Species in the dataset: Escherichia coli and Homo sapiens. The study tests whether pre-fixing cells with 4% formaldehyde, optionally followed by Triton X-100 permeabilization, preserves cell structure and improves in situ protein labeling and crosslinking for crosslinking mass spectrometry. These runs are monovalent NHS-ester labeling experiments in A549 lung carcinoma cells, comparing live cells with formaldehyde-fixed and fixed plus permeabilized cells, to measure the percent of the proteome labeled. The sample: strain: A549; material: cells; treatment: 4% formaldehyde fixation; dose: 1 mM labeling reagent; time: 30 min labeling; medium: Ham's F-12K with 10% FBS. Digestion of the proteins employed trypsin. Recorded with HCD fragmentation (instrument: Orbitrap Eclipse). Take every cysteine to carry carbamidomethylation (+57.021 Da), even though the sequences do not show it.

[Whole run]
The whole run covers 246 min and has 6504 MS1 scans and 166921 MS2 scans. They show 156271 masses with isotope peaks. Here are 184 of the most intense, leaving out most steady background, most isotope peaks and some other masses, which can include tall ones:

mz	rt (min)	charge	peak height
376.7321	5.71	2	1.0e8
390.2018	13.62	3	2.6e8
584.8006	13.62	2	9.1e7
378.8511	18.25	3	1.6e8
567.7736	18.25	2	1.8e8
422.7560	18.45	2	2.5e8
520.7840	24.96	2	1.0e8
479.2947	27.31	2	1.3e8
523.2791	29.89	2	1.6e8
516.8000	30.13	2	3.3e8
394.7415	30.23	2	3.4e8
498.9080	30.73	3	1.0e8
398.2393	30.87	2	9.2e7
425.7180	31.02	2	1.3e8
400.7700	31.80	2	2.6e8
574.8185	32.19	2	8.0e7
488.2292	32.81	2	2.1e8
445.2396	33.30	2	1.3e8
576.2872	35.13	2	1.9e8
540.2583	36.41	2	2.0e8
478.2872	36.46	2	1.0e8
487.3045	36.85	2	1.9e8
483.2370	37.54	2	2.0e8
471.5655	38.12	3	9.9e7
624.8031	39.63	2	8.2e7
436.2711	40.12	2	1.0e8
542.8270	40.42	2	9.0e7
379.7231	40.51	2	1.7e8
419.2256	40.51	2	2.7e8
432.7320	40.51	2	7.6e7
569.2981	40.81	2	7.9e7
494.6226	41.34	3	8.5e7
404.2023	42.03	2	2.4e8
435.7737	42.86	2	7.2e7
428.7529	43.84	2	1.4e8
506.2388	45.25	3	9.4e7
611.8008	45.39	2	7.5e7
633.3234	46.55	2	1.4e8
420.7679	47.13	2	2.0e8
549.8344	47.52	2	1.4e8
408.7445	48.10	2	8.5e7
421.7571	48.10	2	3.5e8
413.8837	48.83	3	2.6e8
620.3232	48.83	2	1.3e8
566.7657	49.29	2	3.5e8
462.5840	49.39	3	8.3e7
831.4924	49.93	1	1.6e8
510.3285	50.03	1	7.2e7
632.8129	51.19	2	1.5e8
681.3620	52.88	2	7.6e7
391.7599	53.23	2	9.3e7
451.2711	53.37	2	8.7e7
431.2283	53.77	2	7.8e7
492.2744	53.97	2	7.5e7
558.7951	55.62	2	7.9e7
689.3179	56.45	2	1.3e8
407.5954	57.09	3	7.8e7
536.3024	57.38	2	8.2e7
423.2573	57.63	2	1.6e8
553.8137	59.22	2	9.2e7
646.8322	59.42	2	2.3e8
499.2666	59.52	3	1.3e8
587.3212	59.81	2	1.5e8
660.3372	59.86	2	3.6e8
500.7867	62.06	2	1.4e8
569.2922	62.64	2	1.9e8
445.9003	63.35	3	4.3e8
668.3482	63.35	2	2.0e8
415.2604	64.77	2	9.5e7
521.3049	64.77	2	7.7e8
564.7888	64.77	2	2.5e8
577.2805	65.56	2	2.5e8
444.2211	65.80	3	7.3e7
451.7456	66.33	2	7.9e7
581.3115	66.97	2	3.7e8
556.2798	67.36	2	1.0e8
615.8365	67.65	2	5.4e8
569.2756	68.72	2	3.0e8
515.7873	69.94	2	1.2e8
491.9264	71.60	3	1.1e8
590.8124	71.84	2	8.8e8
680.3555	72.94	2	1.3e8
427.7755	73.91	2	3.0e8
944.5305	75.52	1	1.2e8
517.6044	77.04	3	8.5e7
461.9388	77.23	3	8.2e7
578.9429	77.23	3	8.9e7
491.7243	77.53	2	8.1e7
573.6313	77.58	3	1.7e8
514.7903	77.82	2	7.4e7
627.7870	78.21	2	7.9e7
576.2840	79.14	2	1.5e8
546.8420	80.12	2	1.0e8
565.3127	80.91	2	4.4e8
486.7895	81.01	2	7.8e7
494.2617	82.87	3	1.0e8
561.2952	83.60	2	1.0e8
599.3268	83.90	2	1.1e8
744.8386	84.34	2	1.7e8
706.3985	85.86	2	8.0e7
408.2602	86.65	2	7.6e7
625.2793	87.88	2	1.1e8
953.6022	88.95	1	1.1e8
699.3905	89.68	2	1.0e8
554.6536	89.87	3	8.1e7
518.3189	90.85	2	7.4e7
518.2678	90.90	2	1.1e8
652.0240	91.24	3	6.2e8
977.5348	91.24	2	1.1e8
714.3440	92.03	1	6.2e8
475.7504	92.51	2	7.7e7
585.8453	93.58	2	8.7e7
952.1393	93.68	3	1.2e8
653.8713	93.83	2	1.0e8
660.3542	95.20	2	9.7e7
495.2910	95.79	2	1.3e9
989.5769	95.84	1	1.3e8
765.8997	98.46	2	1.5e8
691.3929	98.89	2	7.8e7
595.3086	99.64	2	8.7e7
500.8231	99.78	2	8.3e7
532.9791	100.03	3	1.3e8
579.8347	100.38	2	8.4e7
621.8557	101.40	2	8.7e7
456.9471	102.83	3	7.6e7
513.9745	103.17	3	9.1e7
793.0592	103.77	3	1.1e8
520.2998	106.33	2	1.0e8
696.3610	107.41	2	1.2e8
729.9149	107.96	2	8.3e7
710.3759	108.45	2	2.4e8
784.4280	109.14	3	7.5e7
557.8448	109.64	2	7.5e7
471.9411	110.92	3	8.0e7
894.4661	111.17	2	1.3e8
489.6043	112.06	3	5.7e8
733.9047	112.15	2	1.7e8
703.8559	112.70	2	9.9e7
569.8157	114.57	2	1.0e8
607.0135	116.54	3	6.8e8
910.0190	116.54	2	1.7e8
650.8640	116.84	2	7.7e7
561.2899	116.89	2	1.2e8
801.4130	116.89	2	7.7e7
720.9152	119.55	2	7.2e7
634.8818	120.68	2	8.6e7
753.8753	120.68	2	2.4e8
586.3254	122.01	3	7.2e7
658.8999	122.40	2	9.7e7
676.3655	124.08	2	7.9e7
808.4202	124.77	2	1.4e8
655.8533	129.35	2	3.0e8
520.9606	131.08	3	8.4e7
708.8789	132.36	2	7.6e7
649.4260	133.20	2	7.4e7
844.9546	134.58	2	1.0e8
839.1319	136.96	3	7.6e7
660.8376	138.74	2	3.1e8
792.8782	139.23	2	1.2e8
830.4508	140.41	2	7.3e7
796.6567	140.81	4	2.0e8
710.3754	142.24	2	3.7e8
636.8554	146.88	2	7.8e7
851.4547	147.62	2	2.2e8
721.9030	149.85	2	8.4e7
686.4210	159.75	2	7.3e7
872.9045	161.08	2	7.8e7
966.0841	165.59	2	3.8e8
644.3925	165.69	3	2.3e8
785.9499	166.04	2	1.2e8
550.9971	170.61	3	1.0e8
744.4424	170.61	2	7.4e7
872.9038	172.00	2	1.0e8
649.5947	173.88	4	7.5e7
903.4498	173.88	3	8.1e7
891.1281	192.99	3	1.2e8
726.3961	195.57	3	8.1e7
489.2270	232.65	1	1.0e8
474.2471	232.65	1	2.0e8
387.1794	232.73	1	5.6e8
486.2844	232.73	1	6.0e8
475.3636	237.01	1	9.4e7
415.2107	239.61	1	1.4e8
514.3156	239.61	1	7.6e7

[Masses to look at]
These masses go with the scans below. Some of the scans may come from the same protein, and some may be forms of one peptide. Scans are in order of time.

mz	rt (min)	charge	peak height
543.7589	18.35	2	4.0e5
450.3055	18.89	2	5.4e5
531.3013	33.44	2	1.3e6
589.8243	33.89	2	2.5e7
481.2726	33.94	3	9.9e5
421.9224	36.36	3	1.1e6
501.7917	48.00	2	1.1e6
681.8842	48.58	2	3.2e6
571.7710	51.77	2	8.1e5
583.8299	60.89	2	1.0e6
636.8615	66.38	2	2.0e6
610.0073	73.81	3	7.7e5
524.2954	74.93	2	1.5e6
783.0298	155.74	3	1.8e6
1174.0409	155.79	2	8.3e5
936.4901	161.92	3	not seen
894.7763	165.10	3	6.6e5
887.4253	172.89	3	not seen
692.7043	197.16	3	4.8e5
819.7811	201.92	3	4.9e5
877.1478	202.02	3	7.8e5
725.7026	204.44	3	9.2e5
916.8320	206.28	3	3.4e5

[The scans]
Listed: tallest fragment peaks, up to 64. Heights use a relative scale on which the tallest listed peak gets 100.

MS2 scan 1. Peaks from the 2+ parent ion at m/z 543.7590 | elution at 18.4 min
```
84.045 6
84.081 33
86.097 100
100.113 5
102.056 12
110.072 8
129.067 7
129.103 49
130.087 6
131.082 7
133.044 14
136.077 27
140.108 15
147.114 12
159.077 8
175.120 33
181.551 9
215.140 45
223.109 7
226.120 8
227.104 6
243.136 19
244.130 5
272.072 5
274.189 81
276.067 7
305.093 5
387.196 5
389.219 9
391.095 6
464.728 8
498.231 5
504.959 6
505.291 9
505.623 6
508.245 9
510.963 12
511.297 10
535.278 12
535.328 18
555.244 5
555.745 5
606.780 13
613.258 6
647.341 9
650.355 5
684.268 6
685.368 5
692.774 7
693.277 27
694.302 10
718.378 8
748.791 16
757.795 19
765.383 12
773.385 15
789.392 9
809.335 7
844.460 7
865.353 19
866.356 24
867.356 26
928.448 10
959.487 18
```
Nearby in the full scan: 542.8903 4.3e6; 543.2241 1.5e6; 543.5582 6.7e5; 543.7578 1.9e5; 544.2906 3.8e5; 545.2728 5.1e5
Ions assigned: y1 (147.114), y4 (535.328), y5 (650.355), y6 (765.383), y7 (928.448), y7++ (464.728), y8++ (508.245), b2 (159.077), y1-H2O (129.103), y1-NH3 (130.087), a2 (131.082), imm(K-NH3) (84.081), imm(Y) (136.077)
Candidate: ASYDDPYKK, highly likely
Source protein: RNA-binding protein 14 (RBM14, Q96PK6)

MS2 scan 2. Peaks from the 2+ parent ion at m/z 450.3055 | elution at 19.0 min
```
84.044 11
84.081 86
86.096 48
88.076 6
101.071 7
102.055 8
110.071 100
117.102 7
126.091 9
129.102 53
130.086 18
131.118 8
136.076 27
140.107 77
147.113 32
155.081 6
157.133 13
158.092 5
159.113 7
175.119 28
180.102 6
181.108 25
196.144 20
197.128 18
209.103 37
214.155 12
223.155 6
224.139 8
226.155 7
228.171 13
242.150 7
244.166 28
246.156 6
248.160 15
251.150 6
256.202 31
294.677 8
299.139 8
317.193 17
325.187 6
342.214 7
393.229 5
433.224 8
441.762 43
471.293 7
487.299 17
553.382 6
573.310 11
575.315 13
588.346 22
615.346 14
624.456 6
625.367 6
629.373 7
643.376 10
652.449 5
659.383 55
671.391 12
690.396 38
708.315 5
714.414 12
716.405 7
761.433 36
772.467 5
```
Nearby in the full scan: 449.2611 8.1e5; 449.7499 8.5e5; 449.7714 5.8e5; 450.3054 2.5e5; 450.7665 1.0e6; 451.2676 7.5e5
Ions assigned: y1 (147.113), y2 (248.160), b4 (553.382), b5 (652.449), y1-H2O (129.102), y1-NH3 (130.086), a5 (624.456), imm(K-NH3) (84.081), imm(L/I) (86.096)
Candidate: RLVK(prop)VTK, less likely
Source protein: Flap endonuclease 1 (FEN1, P39748), if the peptide is right

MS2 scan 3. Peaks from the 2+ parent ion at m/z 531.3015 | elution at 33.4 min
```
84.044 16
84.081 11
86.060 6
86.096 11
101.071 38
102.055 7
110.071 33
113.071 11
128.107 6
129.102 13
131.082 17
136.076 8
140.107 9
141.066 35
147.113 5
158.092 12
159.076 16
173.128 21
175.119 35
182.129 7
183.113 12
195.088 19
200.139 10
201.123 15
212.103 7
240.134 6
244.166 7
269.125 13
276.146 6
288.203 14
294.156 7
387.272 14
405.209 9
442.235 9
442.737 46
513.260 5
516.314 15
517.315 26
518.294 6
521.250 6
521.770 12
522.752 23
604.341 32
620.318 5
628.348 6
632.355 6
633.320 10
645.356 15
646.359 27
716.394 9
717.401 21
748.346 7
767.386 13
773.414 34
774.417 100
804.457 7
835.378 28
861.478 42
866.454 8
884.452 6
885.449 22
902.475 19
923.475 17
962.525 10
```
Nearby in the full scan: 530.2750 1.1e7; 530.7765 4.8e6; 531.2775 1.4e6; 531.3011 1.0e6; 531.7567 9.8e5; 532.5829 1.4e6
Ions assigned: y1 (175.119), y4 (517.315), y5 (604.341), y7 (804.457), y8 (861.478), y9 (962.525), b2 (201.123), y1-NH3 (158.092), b2-H2O (183.113), b3-H2O (240.134), a2 (173.128), imm(L/I) (86.096)
Candidate: VTGSLSSAK(prop)R, highly likely
Source protein: Flap endonuclease 1 (FEN1, P39748)

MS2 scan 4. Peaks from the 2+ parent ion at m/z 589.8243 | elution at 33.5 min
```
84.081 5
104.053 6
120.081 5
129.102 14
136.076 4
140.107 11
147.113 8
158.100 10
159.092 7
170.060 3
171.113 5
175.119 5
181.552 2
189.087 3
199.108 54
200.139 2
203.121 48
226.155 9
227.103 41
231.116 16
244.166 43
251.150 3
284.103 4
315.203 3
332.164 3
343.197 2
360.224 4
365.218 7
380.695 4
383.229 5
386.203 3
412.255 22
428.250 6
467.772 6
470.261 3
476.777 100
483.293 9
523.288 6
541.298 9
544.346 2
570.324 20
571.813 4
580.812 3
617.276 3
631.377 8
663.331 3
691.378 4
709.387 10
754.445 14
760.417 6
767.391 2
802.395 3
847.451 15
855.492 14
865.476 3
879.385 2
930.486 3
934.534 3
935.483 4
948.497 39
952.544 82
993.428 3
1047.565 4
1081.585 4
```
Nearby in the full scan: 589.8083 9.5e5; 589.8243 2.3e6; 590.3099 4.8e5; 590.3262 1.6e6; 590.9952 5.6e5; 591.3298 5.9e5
Ions assigned: y1 (147.113), y2 (244.166), y3 (315.203), y4 (412.255), y5 (483.293), y6 (570.324), y7 (754.445), y8 (855.492), y8++ (428.250), y9 (952.544), y9++ (476.777), y10 (1081.585), y10++ (541.298), b2 (227.103), b7 (767.391), b9 (935.483), y1-H2O (129.102), y2-H2O (226.155), y9-H2O (934.534), y9-H2O++ (467.772), a2 (199.108), internal K(prop)SA (343.197), internal PTK(prop)-H2O (365.218), internal PTK(prop) (383.229), internal PTK(prop)S (470.261), imm(K-NH3) (84.081)
Candidate: PEPTK(prop)SAPAPK, highly likely
Source protein: Histone H2B type 1-D (H2BC5, P58876)

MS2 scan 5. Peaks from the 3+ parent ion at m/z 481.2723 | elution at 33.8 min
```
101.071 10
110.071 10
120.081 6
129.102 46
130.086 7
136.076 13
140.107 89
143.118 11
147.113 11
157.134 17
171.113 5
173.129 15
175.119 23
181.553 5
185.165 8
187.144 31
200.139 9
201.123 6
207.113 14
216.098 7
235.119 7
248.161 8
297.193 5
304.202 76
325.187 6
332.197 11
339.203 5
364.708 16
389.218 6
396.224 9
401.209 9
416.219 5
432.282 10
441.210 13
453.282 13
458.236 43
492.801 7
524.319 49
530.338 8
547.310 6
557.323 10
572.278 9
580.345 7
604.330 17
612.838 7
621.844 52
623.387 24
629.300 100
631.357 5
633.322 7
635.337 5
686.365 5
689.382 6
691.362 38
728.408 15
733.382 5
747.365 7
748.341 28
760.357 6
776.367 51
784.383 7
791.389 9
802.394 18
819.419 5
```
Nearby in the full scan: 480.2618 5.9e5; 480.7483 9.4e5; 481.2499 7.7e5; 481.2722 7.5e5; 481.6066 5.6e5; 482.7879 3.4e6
Ions assigned: y1 (147.113), y2 (248.161), y3 (432.282), y4 (547.310), y5 (604.330), y6 (691.362), y7 (819.419), b5 (453.282), b6 (524.319), b7 (623.387), y1-H2O (129.102), y1-NH3 (130.086), y7-NH3 (802.394), y7-H2O++ (401.209), imm(Q) (101.071)
Candidate: KGPGLAVQSGDK(prop)TK, highly likely
Source protein: RNA-binding protein 14 (RBM14, Q96PK6)

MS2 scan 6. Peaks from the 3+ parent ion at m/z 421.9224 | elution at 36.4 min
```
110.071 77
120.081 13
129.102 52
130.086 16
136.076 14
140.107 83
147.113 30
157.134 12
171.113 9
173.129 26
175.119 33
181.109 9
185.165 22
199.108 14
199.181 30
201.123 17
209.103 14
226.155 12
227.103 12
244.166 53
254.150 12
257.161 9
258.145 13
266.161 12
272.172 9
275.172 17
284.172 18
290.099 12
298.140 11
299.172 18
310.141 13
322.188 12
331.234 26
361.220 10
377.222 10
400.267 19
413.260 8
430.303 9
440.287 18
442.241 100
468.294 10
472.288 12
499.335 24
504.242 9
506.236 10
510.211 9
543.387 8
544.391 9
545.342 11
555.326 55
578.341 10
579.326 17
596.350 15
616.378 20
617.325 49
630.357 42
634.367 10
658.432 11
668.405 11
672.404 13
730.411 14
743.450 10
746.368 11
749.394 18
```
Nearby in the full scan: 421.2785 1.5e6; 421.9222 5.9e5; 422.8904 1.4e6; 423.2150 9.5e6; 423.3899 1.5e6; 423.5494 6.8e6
Ions assigned: y1 (147.113), y2 (284.172), y3 (468.294), y4 (596.350), b4 (442.241), b5 (555.326), b6 (668.405), y1-H2O (129.102), y1-NH3 (130.086), y2-H2O (266.161), y4-H2O (578.341), y4-NH3 (579.326), imm(H) (110.071)
Candidate: RAVDLIQK(prop)HK, highly likely
Source protein: Flap endonuclease 1 (FEN1, P39748)

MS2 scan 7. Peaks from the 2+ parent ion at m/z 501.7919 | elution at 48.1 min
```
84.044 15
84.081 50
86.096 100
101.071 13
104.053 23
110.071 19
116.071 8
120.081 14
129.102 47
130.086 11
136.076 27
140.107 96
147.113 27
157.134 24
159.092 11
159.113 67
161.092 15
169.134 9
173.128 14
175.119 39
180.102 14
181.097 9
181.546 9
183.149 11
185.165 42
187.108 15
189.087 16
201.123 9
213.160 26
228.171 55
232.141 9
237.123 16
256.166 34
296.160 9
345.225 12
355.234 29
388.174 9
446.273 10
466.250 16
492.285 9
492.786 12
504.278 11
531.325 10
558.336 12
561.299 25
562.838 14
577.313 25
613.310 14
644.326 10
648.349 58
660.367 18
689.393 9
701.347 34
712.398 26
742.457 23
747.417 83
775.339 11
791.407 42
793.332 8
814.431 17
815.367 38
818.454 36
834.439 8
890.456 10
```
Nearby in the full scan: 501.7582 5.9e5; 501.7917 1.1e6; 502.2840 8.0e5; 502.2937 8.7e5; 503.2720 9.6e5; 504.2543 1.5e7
Ions assigned: y1 (175.119), y3 (446.273), y4 (577.313), y5 (648.349), y6 (747.417), y7 (818.454), b2 (256.166), b3 (355.234), a1 (157.134), a2 (228.171), p-H2O++ (492.786), imm(M) (104.053)
Candidate: K(prop)AVAMSK(prop)R, highly likely
Source protein: RNA-binding protein 14 (RBM14, Q96PK6)

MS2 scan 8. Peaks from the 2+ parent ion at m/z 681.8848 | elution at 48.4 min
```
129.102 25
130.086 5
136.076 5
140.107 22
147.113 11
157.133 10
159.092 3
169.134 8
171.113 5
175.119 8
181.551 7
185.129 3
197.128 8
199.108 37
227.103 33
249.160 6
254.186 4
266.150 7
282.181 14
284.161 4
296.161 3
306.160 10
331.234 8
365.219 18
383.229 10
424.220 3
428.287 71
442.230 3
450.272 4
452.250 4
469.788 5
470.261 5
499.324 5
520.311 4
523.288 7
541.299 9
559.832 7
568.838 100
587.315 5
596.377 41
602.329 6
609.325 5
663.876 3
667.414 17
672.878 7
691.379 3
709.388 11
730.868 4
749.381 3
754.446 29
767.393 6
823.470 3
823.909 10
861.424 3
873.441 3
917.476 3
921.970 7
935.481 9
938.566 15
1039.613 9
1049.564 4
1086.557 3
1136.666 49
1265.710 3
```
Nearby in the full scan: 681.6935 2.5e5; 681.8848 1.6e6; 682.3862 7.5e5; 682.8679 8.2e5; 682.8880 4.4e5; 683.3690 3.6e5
Relative to scan 4, the neutral mass is about 184.12 Da heavier. Shared peaks include scan 4's b2, b7, b9 and y1. Shifted by that mass: that scan's y2 to 428.287 (y3 here), y3 to 499.324 (y4 here), y4 to 596.377 (y5 here), y5 to 667.414 (y6 here), y6 to 754.446 (y7 here).
Ions assigned: y1 (147.113), y2 (331.234), y3 (428.287), y4 (499.324), y5 (596.377), y6 (667.414), y7 (754.446), y8 (938.566), y8++ (469.788), y9 (1039.613), y9++ (520.311), y10 (1136.666), y10++ (568.838), y11 (1265.710), b2 (227.103), b5 (609.325), b7 (767.393), b9 (935.481), y1-H2O (129.102), y1-NH3 (130.086), y10-H2O++ (559.832), b7-H2O (749.381), b9-H2O (917.476), a2 (199.108), a3 (296.161), p-H2O++ (672.878), internal PK(prop)-CO (254.186), internal PAP (266.150), internal PK(prop) (282.181), internal PTK(prop)-H2O (365.219), internal PTK(prop) (383.229), internal PAPK(prop) (450.272), internal PTK(prop)S (470.261), internal PTK(prop)SA (541.299)
Candidate: PEPTK(prop)SAPAPK(prop)K, highly likely
Source protein: Histone H2B type 1-D (H2BC5, P58876)

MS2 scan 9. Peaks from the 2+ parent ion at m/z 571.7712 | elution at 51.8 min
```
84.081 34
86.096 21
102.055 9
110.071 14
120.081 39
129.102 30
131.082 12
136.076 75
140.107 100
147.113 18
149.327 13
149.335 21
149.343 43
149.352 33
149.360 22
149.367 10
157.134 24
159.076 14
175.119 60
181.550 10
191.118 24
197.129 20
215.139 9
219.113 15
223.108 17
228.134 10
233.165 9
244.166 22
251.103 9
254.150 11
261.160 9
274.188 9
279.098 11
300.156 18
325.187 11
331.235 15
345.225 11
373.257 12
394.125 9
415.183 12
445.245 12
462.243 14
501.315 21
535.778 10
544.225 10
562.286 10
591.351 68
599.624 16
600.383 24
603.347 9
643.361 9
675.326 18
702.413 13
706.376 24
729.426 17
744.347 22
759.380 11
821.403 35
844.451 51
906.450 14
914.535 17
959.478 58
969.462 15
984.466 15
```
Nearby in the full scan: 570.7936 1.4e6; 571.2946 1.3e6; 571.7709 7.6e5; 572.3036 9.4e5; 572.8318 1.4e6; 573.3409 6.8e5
Against scan 1, the neutral mass is about 56.02 Da heavier. Recurring here: that scan's b2 and y1. Shifted by that mass: scan 1's y4 to 591.351, y5 to 706.376, y6 to 821.403, y7 to 984.466.
Ions assigned: y1 (147.113), y2 (331.235), y4 (591.351), y5 (706.376), y6 (821.403), y7 (984.466), b2 (159.076), y1-H2O (129.102), a2 (131.082), internal YDD (394.125), internal PYK(prop) (445.245), imm(K-NH3) (84.081), imm(Y) (136.076)
Candidate: ASYDDPYK(prop)K, highly likely
Source protein: RNA-binding protein 14 (RBM14, Q96PK6)

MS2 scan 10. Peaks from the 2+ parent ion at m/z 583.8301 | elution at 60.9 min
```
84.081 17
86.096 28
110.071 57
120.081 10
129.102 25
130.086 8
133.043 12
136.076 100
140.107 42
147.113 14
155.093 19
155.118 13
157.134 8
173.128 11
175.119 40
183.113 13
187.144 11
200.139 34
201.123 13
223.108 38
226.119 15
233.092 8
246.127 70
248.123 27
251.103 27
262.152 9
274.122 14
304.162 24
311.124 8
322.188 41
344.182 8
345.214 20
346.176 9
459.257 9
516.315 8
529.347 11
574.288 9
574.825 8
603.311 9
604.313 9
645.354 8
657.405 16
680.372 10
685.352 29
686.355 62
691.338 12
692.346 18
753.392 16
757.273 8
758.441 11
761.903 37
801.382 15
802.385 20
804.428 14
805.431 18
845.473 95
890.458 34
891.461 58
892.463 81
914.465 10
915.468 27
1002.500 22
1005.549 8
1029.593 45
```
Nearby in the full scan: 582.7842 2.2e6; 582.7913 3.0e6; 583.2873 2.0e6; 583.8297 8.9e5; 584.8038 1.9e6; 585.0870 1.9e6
Ions assigned: y1 (175.119), y4 (516.315), y5 (645.354), y6 (758.441), y7 (845.473), y8 (1029.593), b2 (322.188), p-H2O++ (574.825), imm(L/I) (86.096), imm(H) (110.071)
Candidate: HK(prop)SIEEIVR, highly likely
Source protein: Flap endonuclease 1 (FEN1, P39748)

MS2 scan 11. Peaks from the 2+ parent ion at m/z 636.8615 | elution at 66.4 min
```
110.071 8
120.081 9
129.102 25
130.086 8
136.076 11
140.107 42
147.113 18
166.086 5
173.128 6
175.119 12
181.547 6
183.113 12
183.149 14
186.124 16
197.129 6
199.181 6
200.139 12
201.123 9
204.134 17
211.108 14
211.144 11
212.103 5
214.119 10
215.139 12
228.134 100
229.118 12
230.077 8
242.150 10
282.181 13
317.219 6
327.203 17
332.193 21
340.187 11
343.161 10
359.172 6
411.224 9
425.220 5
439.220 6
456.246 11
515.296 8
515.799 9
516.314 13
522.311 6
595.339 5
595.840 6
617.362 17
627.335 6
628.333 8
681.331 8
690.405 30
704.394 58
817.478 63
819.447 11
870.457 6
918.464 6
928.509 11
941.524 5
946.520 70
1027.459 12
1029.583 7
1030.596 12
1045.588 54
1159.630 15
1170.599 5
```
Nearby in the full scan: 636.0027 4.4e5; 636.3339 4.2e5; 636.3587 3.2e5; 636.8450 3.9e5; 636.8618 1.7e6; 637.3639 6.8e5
Ions assigned: y1 (147.113), y3 (332.193), y4 (516.314), y5 (617.362), y6 (704.394), y7 (817.478), y8 (946.520), y9 (1045.588), y10 (1159.630), b2 (228.134), b3 (327.203), b4 (456.246), b8 (941.524), y1-H2O (129.102), y1-NH3 (130.086), y8-H2O (928.509), b2-NH3 (211.108), b4-NH3 (439.220), a2 (200.139), internal LS-CO (173.128), internal LS-H2O (183.113), internal NV-CO (186.124), internal LS (201.123), internal NV (214.119), internal VE (229.118), internal K(prop)G (242.150), internal NVE (343.161)
Candidate: INVELSTK(prop)GQK, highly likely
Source protein: RNA-binding protein 14 (RBM14, Q96PK6)

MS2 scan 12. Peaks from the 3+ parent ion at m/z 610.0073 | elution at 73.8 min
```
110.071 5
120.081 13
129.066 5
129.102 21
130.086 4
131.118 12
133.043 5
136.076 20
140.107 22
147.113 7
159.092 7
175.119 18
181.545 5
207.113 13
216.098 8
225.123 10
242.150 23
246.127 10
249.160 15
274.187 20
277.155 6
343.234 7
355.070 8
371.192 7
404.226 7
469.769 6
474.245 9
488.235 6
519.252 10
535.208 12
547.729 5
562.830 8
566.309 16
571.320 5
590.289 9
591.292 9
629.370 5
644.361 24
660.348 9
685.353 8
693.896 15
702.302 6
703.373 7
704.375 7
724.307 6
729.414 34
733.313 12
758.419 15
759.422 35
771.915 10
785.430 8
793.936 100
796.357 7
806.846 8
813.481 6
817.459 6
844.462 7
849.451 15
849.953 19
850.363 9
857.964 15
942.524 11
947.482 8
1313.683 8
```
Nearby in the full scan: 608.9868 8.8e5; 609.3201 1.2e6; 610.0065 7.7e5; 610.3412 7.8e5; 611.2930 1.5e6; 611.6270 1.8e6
Ions assigned: y1 (175.119), y2 (274.187), y5 (571.320), y9++ (562.830), y10++ (644.361), y11++ (693.896), y12++ (729.414), y13++ (793.936), y14++ (857.964), b2 (242.150), b3 (371.192), y5-H2O++ (277.155), y13-NH3++ (785.430), y14-NH3++ (849.451), b2-NH3 (225.123), imm(Y) (136.076), y14-NH3++ iso1 (849.953)
Candidate: IQEAVYK(prop)NVRPAEVR, highly likely
Source protein: Nuclear pore membrane glycoprotein 210 (NUP210, Q8TEM1)

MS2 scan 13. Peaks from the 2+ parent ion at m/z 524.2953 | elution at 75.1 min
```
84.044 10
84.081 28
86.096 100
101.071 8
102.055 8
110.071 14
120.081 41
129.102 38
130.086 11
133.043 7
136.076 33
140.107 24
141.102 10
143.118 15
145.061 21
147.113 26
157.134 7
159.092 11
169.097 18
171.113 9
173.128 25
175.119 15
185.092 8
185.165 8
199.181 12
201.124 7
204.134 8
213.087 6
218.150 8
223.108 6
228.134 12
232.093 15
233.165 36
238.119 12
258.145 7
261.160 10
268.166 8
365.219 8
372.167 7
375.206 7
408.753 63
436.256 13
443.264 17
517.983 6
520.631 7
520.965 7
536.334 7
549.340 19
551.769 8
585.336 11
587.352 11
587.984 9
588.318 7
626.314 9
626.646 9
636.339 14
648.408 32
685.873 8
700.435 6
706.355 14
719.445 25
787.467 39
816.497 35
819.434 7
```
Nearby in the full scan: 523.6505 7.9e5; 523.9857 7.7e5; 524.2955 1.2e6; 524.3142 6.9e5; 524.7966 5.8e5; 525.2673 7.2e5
Ions assigned: y1 (147.113), y2 (218.150), y3 (365.219), y4 (436.256), y5 (549.340), y6 (648.408), y7 (719.445), y8 (816.497), y8++ (408.753), b2 (145.061), b3 (232.093), y1-H2O (129.102), y1-NH3 (130.086), y2-NH3 (201.124), y9-H2O++ (443.264), internal PA-CO (141.102), internal AV-CO (143.118), internal PA (169.097), internal AV (171.113), internal SP (185.092), internal PAV (268.166), imm(K-NH3) (84.081), imm(L/I) (86.096), imm(F) (120.081)
Candidate: SGSPAVLAFAK, almost certain
Source protein: Nuclear pore membrane glycoprotein 210 (NUP210, Q8TEM1)

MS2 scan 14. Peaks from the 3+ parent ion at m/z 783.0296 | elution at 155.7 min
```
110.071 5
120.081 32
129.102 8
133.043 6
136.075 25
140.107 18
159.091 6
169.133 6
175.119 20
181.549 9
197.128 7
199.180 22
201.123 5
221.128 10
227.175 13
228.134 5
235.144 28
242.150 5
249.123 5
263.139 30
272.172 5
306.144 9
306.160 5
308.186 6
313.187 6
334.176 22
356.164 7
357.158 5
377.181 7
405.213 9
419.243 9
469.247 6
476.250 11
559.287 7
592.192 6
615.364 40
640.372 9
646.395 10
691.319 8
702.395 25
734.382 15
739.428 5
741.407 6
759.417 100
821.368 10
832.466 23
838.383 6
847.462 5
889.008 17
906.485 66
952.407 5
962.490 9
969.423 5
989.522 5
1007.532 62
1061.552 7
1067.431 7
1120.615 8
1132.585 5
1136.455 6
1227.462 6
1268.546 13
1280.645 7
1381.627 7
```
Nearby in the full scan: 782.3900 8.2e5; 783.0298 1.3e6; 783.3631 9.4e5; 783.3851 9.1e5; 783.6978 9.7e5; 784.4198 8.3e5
Ions assigned: y1 (175.119), y2 (306.160), y3 (419.243), y5 (615.364), y5++ (308.186), y6 (702.395), y7 (759.417), y8 (906.485), y9 (1007.532), y10 (1120.615), y11 (1280.645), b2 (263.139), b3 (334.176), b4 (405.213), b5 (476.250), b8 (821.368), b9 (952.407), b10 (1067.431), b11 (1227.462), y7-H2O (741.407), y9-H2O (989.522), b6-H2O (559.287), a2 (235.144), internal PV-CO (169.133), internal PV (197.128), internal TF-CO (221.128), internal TF (249.123), internal YAA (306.144), internal YAAA (377.181), imm(F) (120.081), imm(C(cam)) (133.043), imm(Y) (136.075)
Candidate: VYAAATEDMDCLTFGSPVLMR, almost certain
Source protein: Flap endonuclease 1 (FEN1, P39748)
Looks chimeric with: LLEMNLMHAPQVADAILGNQMFTHYDR/4 at m/z 782.88, with b2 (227.175), y5 (691.319), y6 (838.383), y7 (969.423), y10 (1268.546), y11 (1381.627)

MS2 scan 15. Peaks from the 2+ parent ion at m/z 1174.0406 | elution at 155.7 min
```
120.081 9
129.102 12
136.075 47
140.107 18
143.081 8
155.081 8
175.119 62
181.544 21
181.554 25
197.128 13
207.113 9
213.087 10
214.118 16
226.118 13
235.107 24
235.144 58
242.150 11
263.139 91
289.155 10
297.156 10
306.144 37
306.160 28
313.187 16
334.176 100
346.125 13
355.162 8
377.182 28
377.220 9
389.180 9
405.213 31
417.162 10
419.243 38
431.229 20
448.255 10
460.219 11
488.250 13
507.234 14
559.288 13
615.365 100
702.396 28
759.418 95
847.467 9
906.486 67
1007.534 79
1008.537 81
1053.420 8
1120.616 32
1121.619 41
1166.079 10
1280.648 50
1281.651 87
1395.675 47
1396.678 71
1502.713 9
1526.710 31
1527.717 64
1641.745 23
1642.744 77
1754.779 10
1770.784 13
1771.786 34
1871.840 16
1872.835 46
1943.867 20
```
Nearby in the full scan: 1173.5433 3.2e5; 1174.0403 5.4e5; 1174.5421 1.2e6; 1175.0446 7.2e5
The same neutral mass as scan 14, in a different charge state and at about the same time. The peaks in common include that scan's y3, y5, y6, y7, y8, y9, y10 and y11.
Ions assigned: y1 (175.119), y2 (306.160), y3 (419.243), y5 (615.365), y6 (702.396), y7 (759.418), y8 (906.486), y9 (1007.534), y10 (1120.616), y11 (1280.648), y12 (1395.675), y13 (1526.710), y14 (1641.745), y15 (1770.784), y16 (1871.840), b2 (263.139), b3 (334.176), b4 (405.213), b6-H2O (559.288), a2 (235.144), a4 (377.220), internal AA (143.081), internal PV (197.128), internal YA-CO (207.113), internal AAA (214.118), internal YA (235.107), internal YAA (306.144), internal TED (346.125), internal YAAA (377.182), internal FGSP (389.180), internal ATED (417.162), imm(F) (120.081), imm(Y) (136.075), y9 iso1 (1008.537), y10 iso1 (1121.619), y12 iso1 (1396.678)
Candidate: VYAAATEDMDCLTFGSPVLMR, almost certain
Source protein: Flap endonuclease 1 (FEN1, P39748)

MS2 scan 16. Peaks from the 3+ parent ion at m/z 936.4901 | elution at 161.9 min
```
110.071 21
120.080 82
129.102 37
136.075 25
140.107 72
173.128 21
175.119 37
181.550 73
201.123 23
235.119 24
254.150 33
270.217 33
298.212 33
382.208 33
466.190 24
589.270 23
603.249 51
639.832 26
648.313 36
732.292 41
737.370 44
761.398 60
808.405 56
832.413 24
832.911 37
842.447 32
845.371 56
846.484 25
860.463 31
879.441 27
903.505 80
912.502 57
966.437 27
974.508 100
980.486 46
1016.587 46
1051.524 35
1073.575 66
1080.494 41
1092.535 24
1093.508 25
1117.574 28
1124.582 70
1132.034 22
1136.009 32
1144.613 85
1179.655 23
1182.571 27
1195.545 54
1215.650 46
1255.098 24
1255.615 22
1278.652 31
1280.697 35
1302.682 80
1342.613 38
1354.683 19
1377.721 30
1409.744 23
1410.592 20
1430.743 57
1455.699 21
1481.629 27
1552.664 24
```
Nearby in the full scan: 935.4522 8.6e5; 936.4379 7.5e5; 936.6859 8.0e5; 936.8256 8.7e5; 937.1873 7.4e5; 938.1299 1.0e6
Ions assigned: y1 (175.119), y5 (648.313), y6 (761.398), y7 (860.463), y8 (974.508), y9 (1073.575), y10 (1144.613), y11 (1215.650), y12 (1302.682), y13 (1430.743), y16++ (842.447), b2 (298.212), b7 (912.502), b9 (1124.582), b11 (1278.652), b11++ (639.832), b12 (1377.721), a2 (270.217), internal PGV (254.150), internal PGVQ (382.208)
Candidate: LK(prop)EKLEDPDPGVQSAAVNVICELAR, highly likely or LKEK(prop)LEDPDPGVQSAAVNVICELAR, less likely
Positional isomers that this scan does not fully resolve.
Source protein: AP-3 complex subunit delta-1 (AP3D1, O14617)

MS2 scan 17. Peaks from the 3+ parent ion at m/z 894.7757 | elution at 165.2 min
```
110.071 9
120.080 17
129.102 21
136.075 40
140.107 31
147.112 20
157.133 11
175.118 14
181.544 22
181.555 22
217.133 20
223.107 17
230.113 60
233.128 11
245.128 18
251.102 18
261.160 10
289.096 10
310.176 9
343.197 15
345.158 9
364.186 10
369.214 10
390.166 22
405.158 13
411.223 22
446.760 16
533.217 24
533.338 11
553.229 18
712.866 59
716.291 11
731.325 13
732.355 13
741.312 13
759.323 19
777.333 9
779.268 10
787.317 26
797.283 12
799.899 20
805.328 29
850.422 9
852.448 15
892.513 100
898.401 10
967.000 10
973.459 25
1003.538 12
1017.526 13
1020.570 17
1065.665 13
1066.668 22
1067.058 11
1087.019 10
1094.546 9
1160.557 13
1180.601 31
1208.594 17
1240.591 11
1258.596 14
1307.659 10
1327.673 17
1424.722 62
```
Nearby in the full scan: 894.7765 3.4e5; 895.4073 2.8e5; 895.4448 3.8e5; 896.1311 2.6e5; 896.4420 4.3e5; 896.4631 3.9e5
Ions assigned: y1 (147.112), y2 (310.176), y3 (411.223), y7 (892.513), y7++ (446.760), y8 (1020.570), y9 (1180.601), y10 (1327.673), y11 (1424.722), y11++ (712.866), b2 (230.113), b3 (343.197), b6 (732.355), b10 (1258.596), y1-H2O (129.102), y8-NH3 (1003.538), b10-H2O (1240.591), internal PF-CO (217.133), internal YS-CO (223.107), internal PF (245.128), internal YS (251.102), internal CQ (289.096), internal YSL (364.186), internal PSK(prop) (369.214), internal PYE (390.166), internal PFC (405.158), internal PFCQ (533.217), internal PYEY (553.229), internal PYEYY (716.291), imm(F) (120.080), imm(Y) (136.075)
Candidate: TQLPYEYYSLPFCQPSK(prop)ITYK, highly likely
Source protein: Transmembrane 9 superfamily member 4 (TM9SF4, Q92544)

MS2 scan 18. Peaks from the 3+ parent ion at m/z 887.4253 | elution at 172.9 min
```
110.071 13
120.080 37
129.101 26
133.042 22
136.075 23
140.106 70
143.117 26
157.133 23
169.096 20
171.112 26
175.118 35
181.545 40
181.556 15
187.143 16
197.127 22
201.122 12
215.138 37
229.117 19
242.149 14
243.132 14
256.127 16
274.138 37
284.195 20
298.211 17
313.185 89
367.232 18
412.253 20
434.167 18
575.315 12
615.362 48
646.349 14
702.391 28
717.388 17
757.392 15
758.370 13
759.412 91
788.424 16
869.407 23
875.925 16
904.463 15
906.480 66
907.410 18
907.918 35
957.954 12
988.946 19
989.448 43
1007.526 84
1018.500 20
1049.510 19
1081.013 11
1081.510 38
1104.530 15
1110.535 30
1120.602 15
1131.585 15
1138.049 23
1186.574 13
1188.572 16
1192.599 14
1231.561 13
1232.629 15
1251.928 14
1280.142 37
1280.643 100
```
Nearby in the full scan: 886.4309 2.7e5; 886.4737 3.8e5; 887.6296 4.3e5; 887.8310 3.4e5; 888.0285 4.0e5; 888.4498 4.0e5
Ions assigned: y1 (175.118), y5 (615.362), y6 (702.391), y7 (759.412), y8 (906.480), y9 (1007.526), y10 (1120.602), y11 (1280.643), b3 (313.185), b4 (412.253), b5 (575.315), b6 (646.349), b7 (717.388), b8 (788.424), internal LT-CO (187.143), internal PV (197.127), internal LT (215.138), internal GK(prop) (242.149), internal K(prop)V (284.195), imm(F) (120.080), imm(C(cam)) (133.042), imm(Y) (136.075)
Candidate: AGK(prop)VYAAATEDMDCLTFGSPVLMR selected as M+1, highly likely
Source protein: Flap endonuclease 1 (FEN1, P39748)

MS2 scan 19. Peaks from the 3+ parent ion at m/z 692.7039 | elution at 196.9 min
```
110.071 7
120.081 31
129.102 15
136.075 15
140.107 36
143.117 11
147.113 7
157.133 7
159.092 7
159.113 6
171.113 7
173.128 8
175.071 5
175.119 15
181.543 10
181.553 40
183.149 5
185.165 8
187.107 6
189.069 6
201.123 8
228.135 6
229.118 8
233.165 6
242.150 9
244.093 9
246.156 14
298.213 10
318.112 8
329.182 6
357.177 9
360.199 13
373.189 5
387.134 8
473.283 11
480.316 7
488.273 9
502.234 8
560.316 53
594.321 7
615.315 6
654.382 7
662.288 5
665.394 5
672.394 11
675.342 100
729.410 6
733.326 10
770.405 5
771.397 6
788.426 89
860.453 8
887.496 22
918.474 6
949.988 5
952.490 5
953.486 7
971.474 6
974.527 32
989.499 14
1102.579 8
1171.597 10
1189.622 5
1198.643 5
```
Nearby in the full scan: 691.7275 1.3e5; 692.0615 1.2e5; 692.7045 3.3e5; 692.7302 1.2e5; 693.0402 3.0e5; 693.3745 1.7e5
Ions assigned: y1 (175.119), y2 (246.156), y3 (360.199), y4 (473.283), y5 (560.316), y6 (675.342), y7 (788.426), y8 (887.496), y9 (974.527), b2 (175.071), b5 (488.273), b6 (672.394), b7 (729.410), b8 (860.453), b9 (989.499), b10 (1102.579), b11 (1189.622), y7-NH3 (771.397), y11-H2O (1198.643), b3-H2O (244.093), b4-H2O (357.177), b6-H2O (654.382), b11-H2O (1171.597), internal SV-CO (159.113), internal SI-CO (173.128), internal SV (187.107), internal GM (189.069), internal SI (201.123), internal LN (228.135), internal LD (229.118), internal K(prop)G (242.150), internal LK(prop) (298.213), internal GME (318.112), internal K(prop)GM (373.189), internal K(prop)GME (502.234)
Candidate: SSSILK(prop)GMELSVLDSLNAR, highly likely
Source protein: AP-3 complex subunit delta-1 (AP3D1, O14617)

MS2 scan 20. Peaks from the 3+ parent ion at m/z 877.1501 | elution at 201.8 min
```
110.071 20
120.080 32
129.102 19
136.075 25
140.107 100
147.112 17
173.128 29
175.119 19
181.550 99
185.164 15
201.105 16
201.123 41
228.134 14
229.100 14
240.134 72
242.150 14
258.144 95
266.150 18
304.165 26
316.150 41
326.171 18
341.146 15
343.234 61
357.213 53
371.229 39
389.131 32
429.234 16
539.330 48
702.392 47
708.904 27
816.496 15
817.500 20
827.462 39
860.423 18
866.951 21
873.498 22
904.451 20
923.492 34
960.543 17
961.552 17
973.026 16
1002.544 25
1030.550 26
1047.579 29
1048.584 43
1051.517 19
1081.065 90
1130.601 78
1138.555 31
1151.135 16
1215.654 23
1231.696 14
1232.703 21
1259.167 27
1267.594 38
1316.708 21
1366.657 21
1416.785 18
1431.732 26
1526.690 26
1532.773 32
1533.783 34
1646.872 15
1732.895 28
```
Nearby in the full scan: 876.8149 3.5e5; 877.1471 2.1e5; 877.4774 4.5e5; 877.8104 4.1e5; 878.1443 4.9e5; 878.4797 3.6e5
Ions assigned: y1 (147.112), y8 (816.496), y10 (960.543), y11 (1047.579), y12 (1231.696), b3 (304.165), y1-H2O (129.102), y2-NH3 (201.123), y11-NH3 (1030.550), imm(F) (120.080), y8 iso1 (817.500), y10 iso1 (961.552), y11 iso1 (1048.584), y12 iso1 (1232.703)
Candidate: VFGAPEVLENLEVK(prop)SGSPAVLAFAK selected as M+1, about even
Source protein: Nuclear pore membrane glycoprotein 210 (NUP210, Q8TEM1), if the peptide is right

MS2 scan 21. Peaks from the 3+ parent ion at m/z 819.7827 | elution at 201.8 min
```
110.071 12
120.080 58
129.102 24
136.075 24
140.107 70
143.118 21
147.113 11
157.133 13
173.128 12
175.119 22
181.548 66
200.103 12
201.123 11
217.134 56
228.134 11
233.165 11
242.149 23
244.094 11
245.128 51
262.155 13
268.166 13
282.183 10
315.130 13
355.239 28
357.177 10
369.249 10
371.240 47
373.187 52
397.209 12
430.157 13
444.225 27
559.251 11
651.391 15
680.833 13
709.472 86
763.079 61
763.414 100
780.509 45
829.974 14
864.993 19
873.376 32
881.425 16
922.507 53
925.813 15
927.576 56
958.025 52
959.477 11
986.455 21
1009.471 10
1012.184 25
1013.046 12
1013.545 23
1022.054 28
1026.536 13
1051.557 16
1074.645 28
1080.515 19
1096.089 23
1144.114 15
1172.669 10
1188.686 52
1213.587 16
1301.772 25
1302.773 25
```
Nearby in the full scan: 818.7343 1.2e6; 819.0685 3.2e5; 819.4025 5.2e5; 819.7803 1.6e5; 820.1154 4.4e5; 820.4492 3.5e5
Ions assigned: y1 (175.119), y3 (371.240), y6 (709.472), y6++ (355.239), y7 (780.509), y8 (927.576), y9 (1074.645), y10 (1188.686), y11 (1301.772), y11++ (651.391), y15++ (864.993), y16++ (922.507), y17++ (958.025), y18++ (1022.054), y20++ (1144.114), y20+++ (763.079), b3 (268.166), y18-H2O++ (1013.046), y18-NH3++ (1013.545), a2 (143.118), internal QA (200.103), internal PF-CO (217.134), internal IN (228.134), internal QD (244.094), internal PF (245.128), internal APL (282.183), internal QAN(deam) (315.130), internal QDI (357.177), internal PFQ (373.187), internal N(deam)AQD (430.157), internal PFQA (444.225), internal PFQAN(deam) (559.251), imm(F) (120.080), y20+++ iso1 (763.414), y11 iso1 (1302.773)
Candidate: GLPFQAN(deam)AQDIINFFAPLKPVR, highly likely
Source protein: G-rich sequence factor 1 (GRSF1, Q12849)

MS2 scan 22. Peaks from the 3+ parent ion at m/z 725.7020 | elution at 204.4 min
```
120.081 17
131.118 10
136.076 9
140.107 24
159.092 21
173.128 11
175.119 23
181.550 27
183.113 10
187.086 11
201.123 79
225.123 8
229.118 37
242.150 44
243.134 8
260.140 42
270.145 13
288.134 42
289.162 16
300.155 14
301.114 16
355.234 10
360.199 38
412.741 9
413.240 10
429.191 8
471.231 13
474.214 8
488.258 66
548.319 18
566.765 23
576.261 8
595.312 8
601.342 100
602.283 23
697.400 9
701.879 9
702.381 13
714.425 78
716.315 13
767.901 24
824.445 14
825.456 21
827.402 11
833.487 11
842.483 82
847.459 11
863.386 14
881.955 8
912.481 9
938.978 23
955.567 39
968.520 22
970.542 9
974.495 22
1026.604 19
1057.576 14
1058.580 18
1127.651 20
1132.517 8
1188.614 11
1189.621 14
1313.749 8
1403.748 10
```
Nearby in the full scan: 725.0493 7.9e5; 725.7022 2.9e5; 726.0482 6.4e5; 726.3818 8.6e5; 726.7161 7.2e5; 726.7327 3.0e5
Ions assigned: y1 (175.119), y4 (548.319), y6 (833.487), y7 (970.542), y8 (1057.576), y9 (1188.614), y11++ (701.879), b2 (229.118), b3 (300.155), a2 (201.123), imm(Y) (136.076), y11++ iso1 (702.381), y8 iso1 (1058.580), y9 iso1 (1189.621)
Candidate: DLANDIMTLMSHTK(prop)PYIR, more likely than not
Source protein: AP-3 complex subunit delta-1 (AP3D1, O14617), if the peptide is right

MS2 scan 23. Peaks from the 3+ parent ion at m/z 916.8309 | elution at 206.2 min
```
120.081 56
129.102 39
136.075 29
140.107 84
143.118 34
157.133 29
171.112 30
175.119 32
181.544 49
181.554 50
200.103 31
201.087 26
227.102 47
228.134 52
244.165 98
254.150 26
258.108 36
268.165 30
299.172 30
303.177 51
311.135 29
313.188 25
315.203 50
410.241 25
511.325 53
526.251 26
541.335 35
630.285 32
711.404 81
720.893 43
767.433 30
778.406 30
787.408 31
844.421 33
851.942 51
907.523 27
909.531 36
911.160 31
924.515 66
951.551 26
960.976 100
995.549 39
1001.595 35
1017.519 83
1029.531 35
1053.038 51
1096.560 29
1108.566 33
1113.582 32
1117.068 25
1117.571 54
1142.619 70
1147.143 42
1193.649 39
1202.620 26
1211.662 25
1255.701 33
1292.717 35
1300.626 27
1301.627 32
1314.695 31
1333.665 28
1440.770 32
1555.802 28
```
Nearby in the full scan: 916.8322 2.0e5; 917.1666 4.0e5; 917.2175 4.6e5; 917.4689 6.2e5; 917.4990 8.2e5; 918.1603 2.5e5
Ions assigned: y2 (244.165), y3 (315.203), y5 (511.325), y9 (924.515), y10 (995.549), y11 (1142.619), y12 (1255.701), b3 (313.188), b6 (711.404), b8 (907.523), y1-H2O (129.102), p-NH3+++ (911.160), internal AGE (258.108), internal PVA (268.165), internal PVAEE (526.251), imm(F) (120.081)
Candidate: LQAK(prop)DVPVAEEVSALFAGELNPVAPK, about even
Source protein: AP-3 complex subunit delta-1 (AP3D1, O14617), if the peptide is right

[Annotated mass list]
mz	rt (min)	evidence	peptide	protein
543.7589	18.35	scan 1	ASYDDPYKK	RBM14
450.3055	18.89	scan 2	RLVK(prop)VTK (only a guess)	FEN1, if the peptide is right
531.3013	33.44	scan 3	VTGSLSSAK(prop)R	FEN1
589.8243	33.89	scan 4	PEPTK(prop)SAPAPK	H2BC5
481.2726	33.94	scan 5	KGPGLAVQSGDK(prop)TK	RBM14
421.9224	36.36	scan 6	RAVDLIQK(prop)HK	FEN1
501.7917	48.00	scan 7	K(prop)AVAMSK(prop)R	RBM14
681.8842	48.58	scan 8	PEPTK(prop)SAPAPK(prop)K	H2BC5
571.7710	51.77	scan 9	ASYDDPYK(prop)K	RBM14
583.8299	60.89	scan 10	HK(prop)SIEEIVR	FEN1
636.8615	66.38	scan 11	INVELSTK(prop)GQK	RBM14
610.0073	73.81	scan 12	IQEAVYK(prop)NVRPAEVR	NUP210
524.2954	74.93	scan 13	SGSPAVLAFAK	NUP210
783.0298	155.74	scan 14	VYAAATEDMDCLTFGSPVLMR	FEN1
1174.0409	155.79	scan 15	VYAAATEDMDCLTFGSPVLMR	FEN1
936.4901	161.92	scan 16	LK(prop)EKLEDPDPGVQSAAVNVICELAR (site uncertain)	AP3D1
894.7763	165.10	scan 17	TQLPYEYYSLPFCQPSK(prop)ITYK	TM9SF4
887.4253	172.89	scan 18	AGK(prop)VYAAATEDMDCLTFGSPVLMR selected as M+1	FEN1
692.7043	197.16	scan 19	SSSILK(prop)GMELSVLDSLNAR	AP3D1
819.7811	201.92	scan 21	GLPFQAN(deam)AQDIINFFAPLKPVR	GRSF1
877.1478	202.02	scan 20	VFGAPEVLENLEVK(prop)SGSPAVLAFAK selected as M+1 (only a guess)	NUP210, if the peptide is right
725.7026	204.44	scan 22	DLANDIMTLMSHTK(prop)PYIR (uncertain)	AP3D1, if the peptide is right
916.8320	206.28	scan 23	LQAK(prop)DVPVAEEVSALFAGELNPVAPK (only a guess)	AP3D1, if the peptide is right

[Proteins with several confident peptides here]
- Scans 1, 5, 7, 9 and 11: 4 peptides of RNA-binding protein 14 (RBM14, Q96PK6). These scans cover residues 142-166 and 586-601 of its 669 residues.
- Scans 3, 6, 10, 14, 15 and 18: 5 peptides of Flap endonuclease 1 (FEN1, P39748). These scans cover residues 169-192, 245-261 and 346-355 of its 380 residues. Scan 2 may belong here too.
- Scans 4 and 8: 2 peptides of Histone H2B type 1-D (H2BC5, P58876). These scans cover residues 2-13 of its 126 residues.
- Scans 12 and 13: 2 peptides of Nuclear pore membrane glycoprotein 210 (NUP210, Q8TEM1). These scans cover residues 222-236 and 1725-1735 of its 1887 residues. Scan 20 may belong here too.
- Scans 16 and 19: 2 peptides of AP-3 complex subunit delta-1 (AP3D1, O14617). These scans cover residues 188-212 and 957-975 of its 1153 residues. Scans 22 and 23 may belong here too.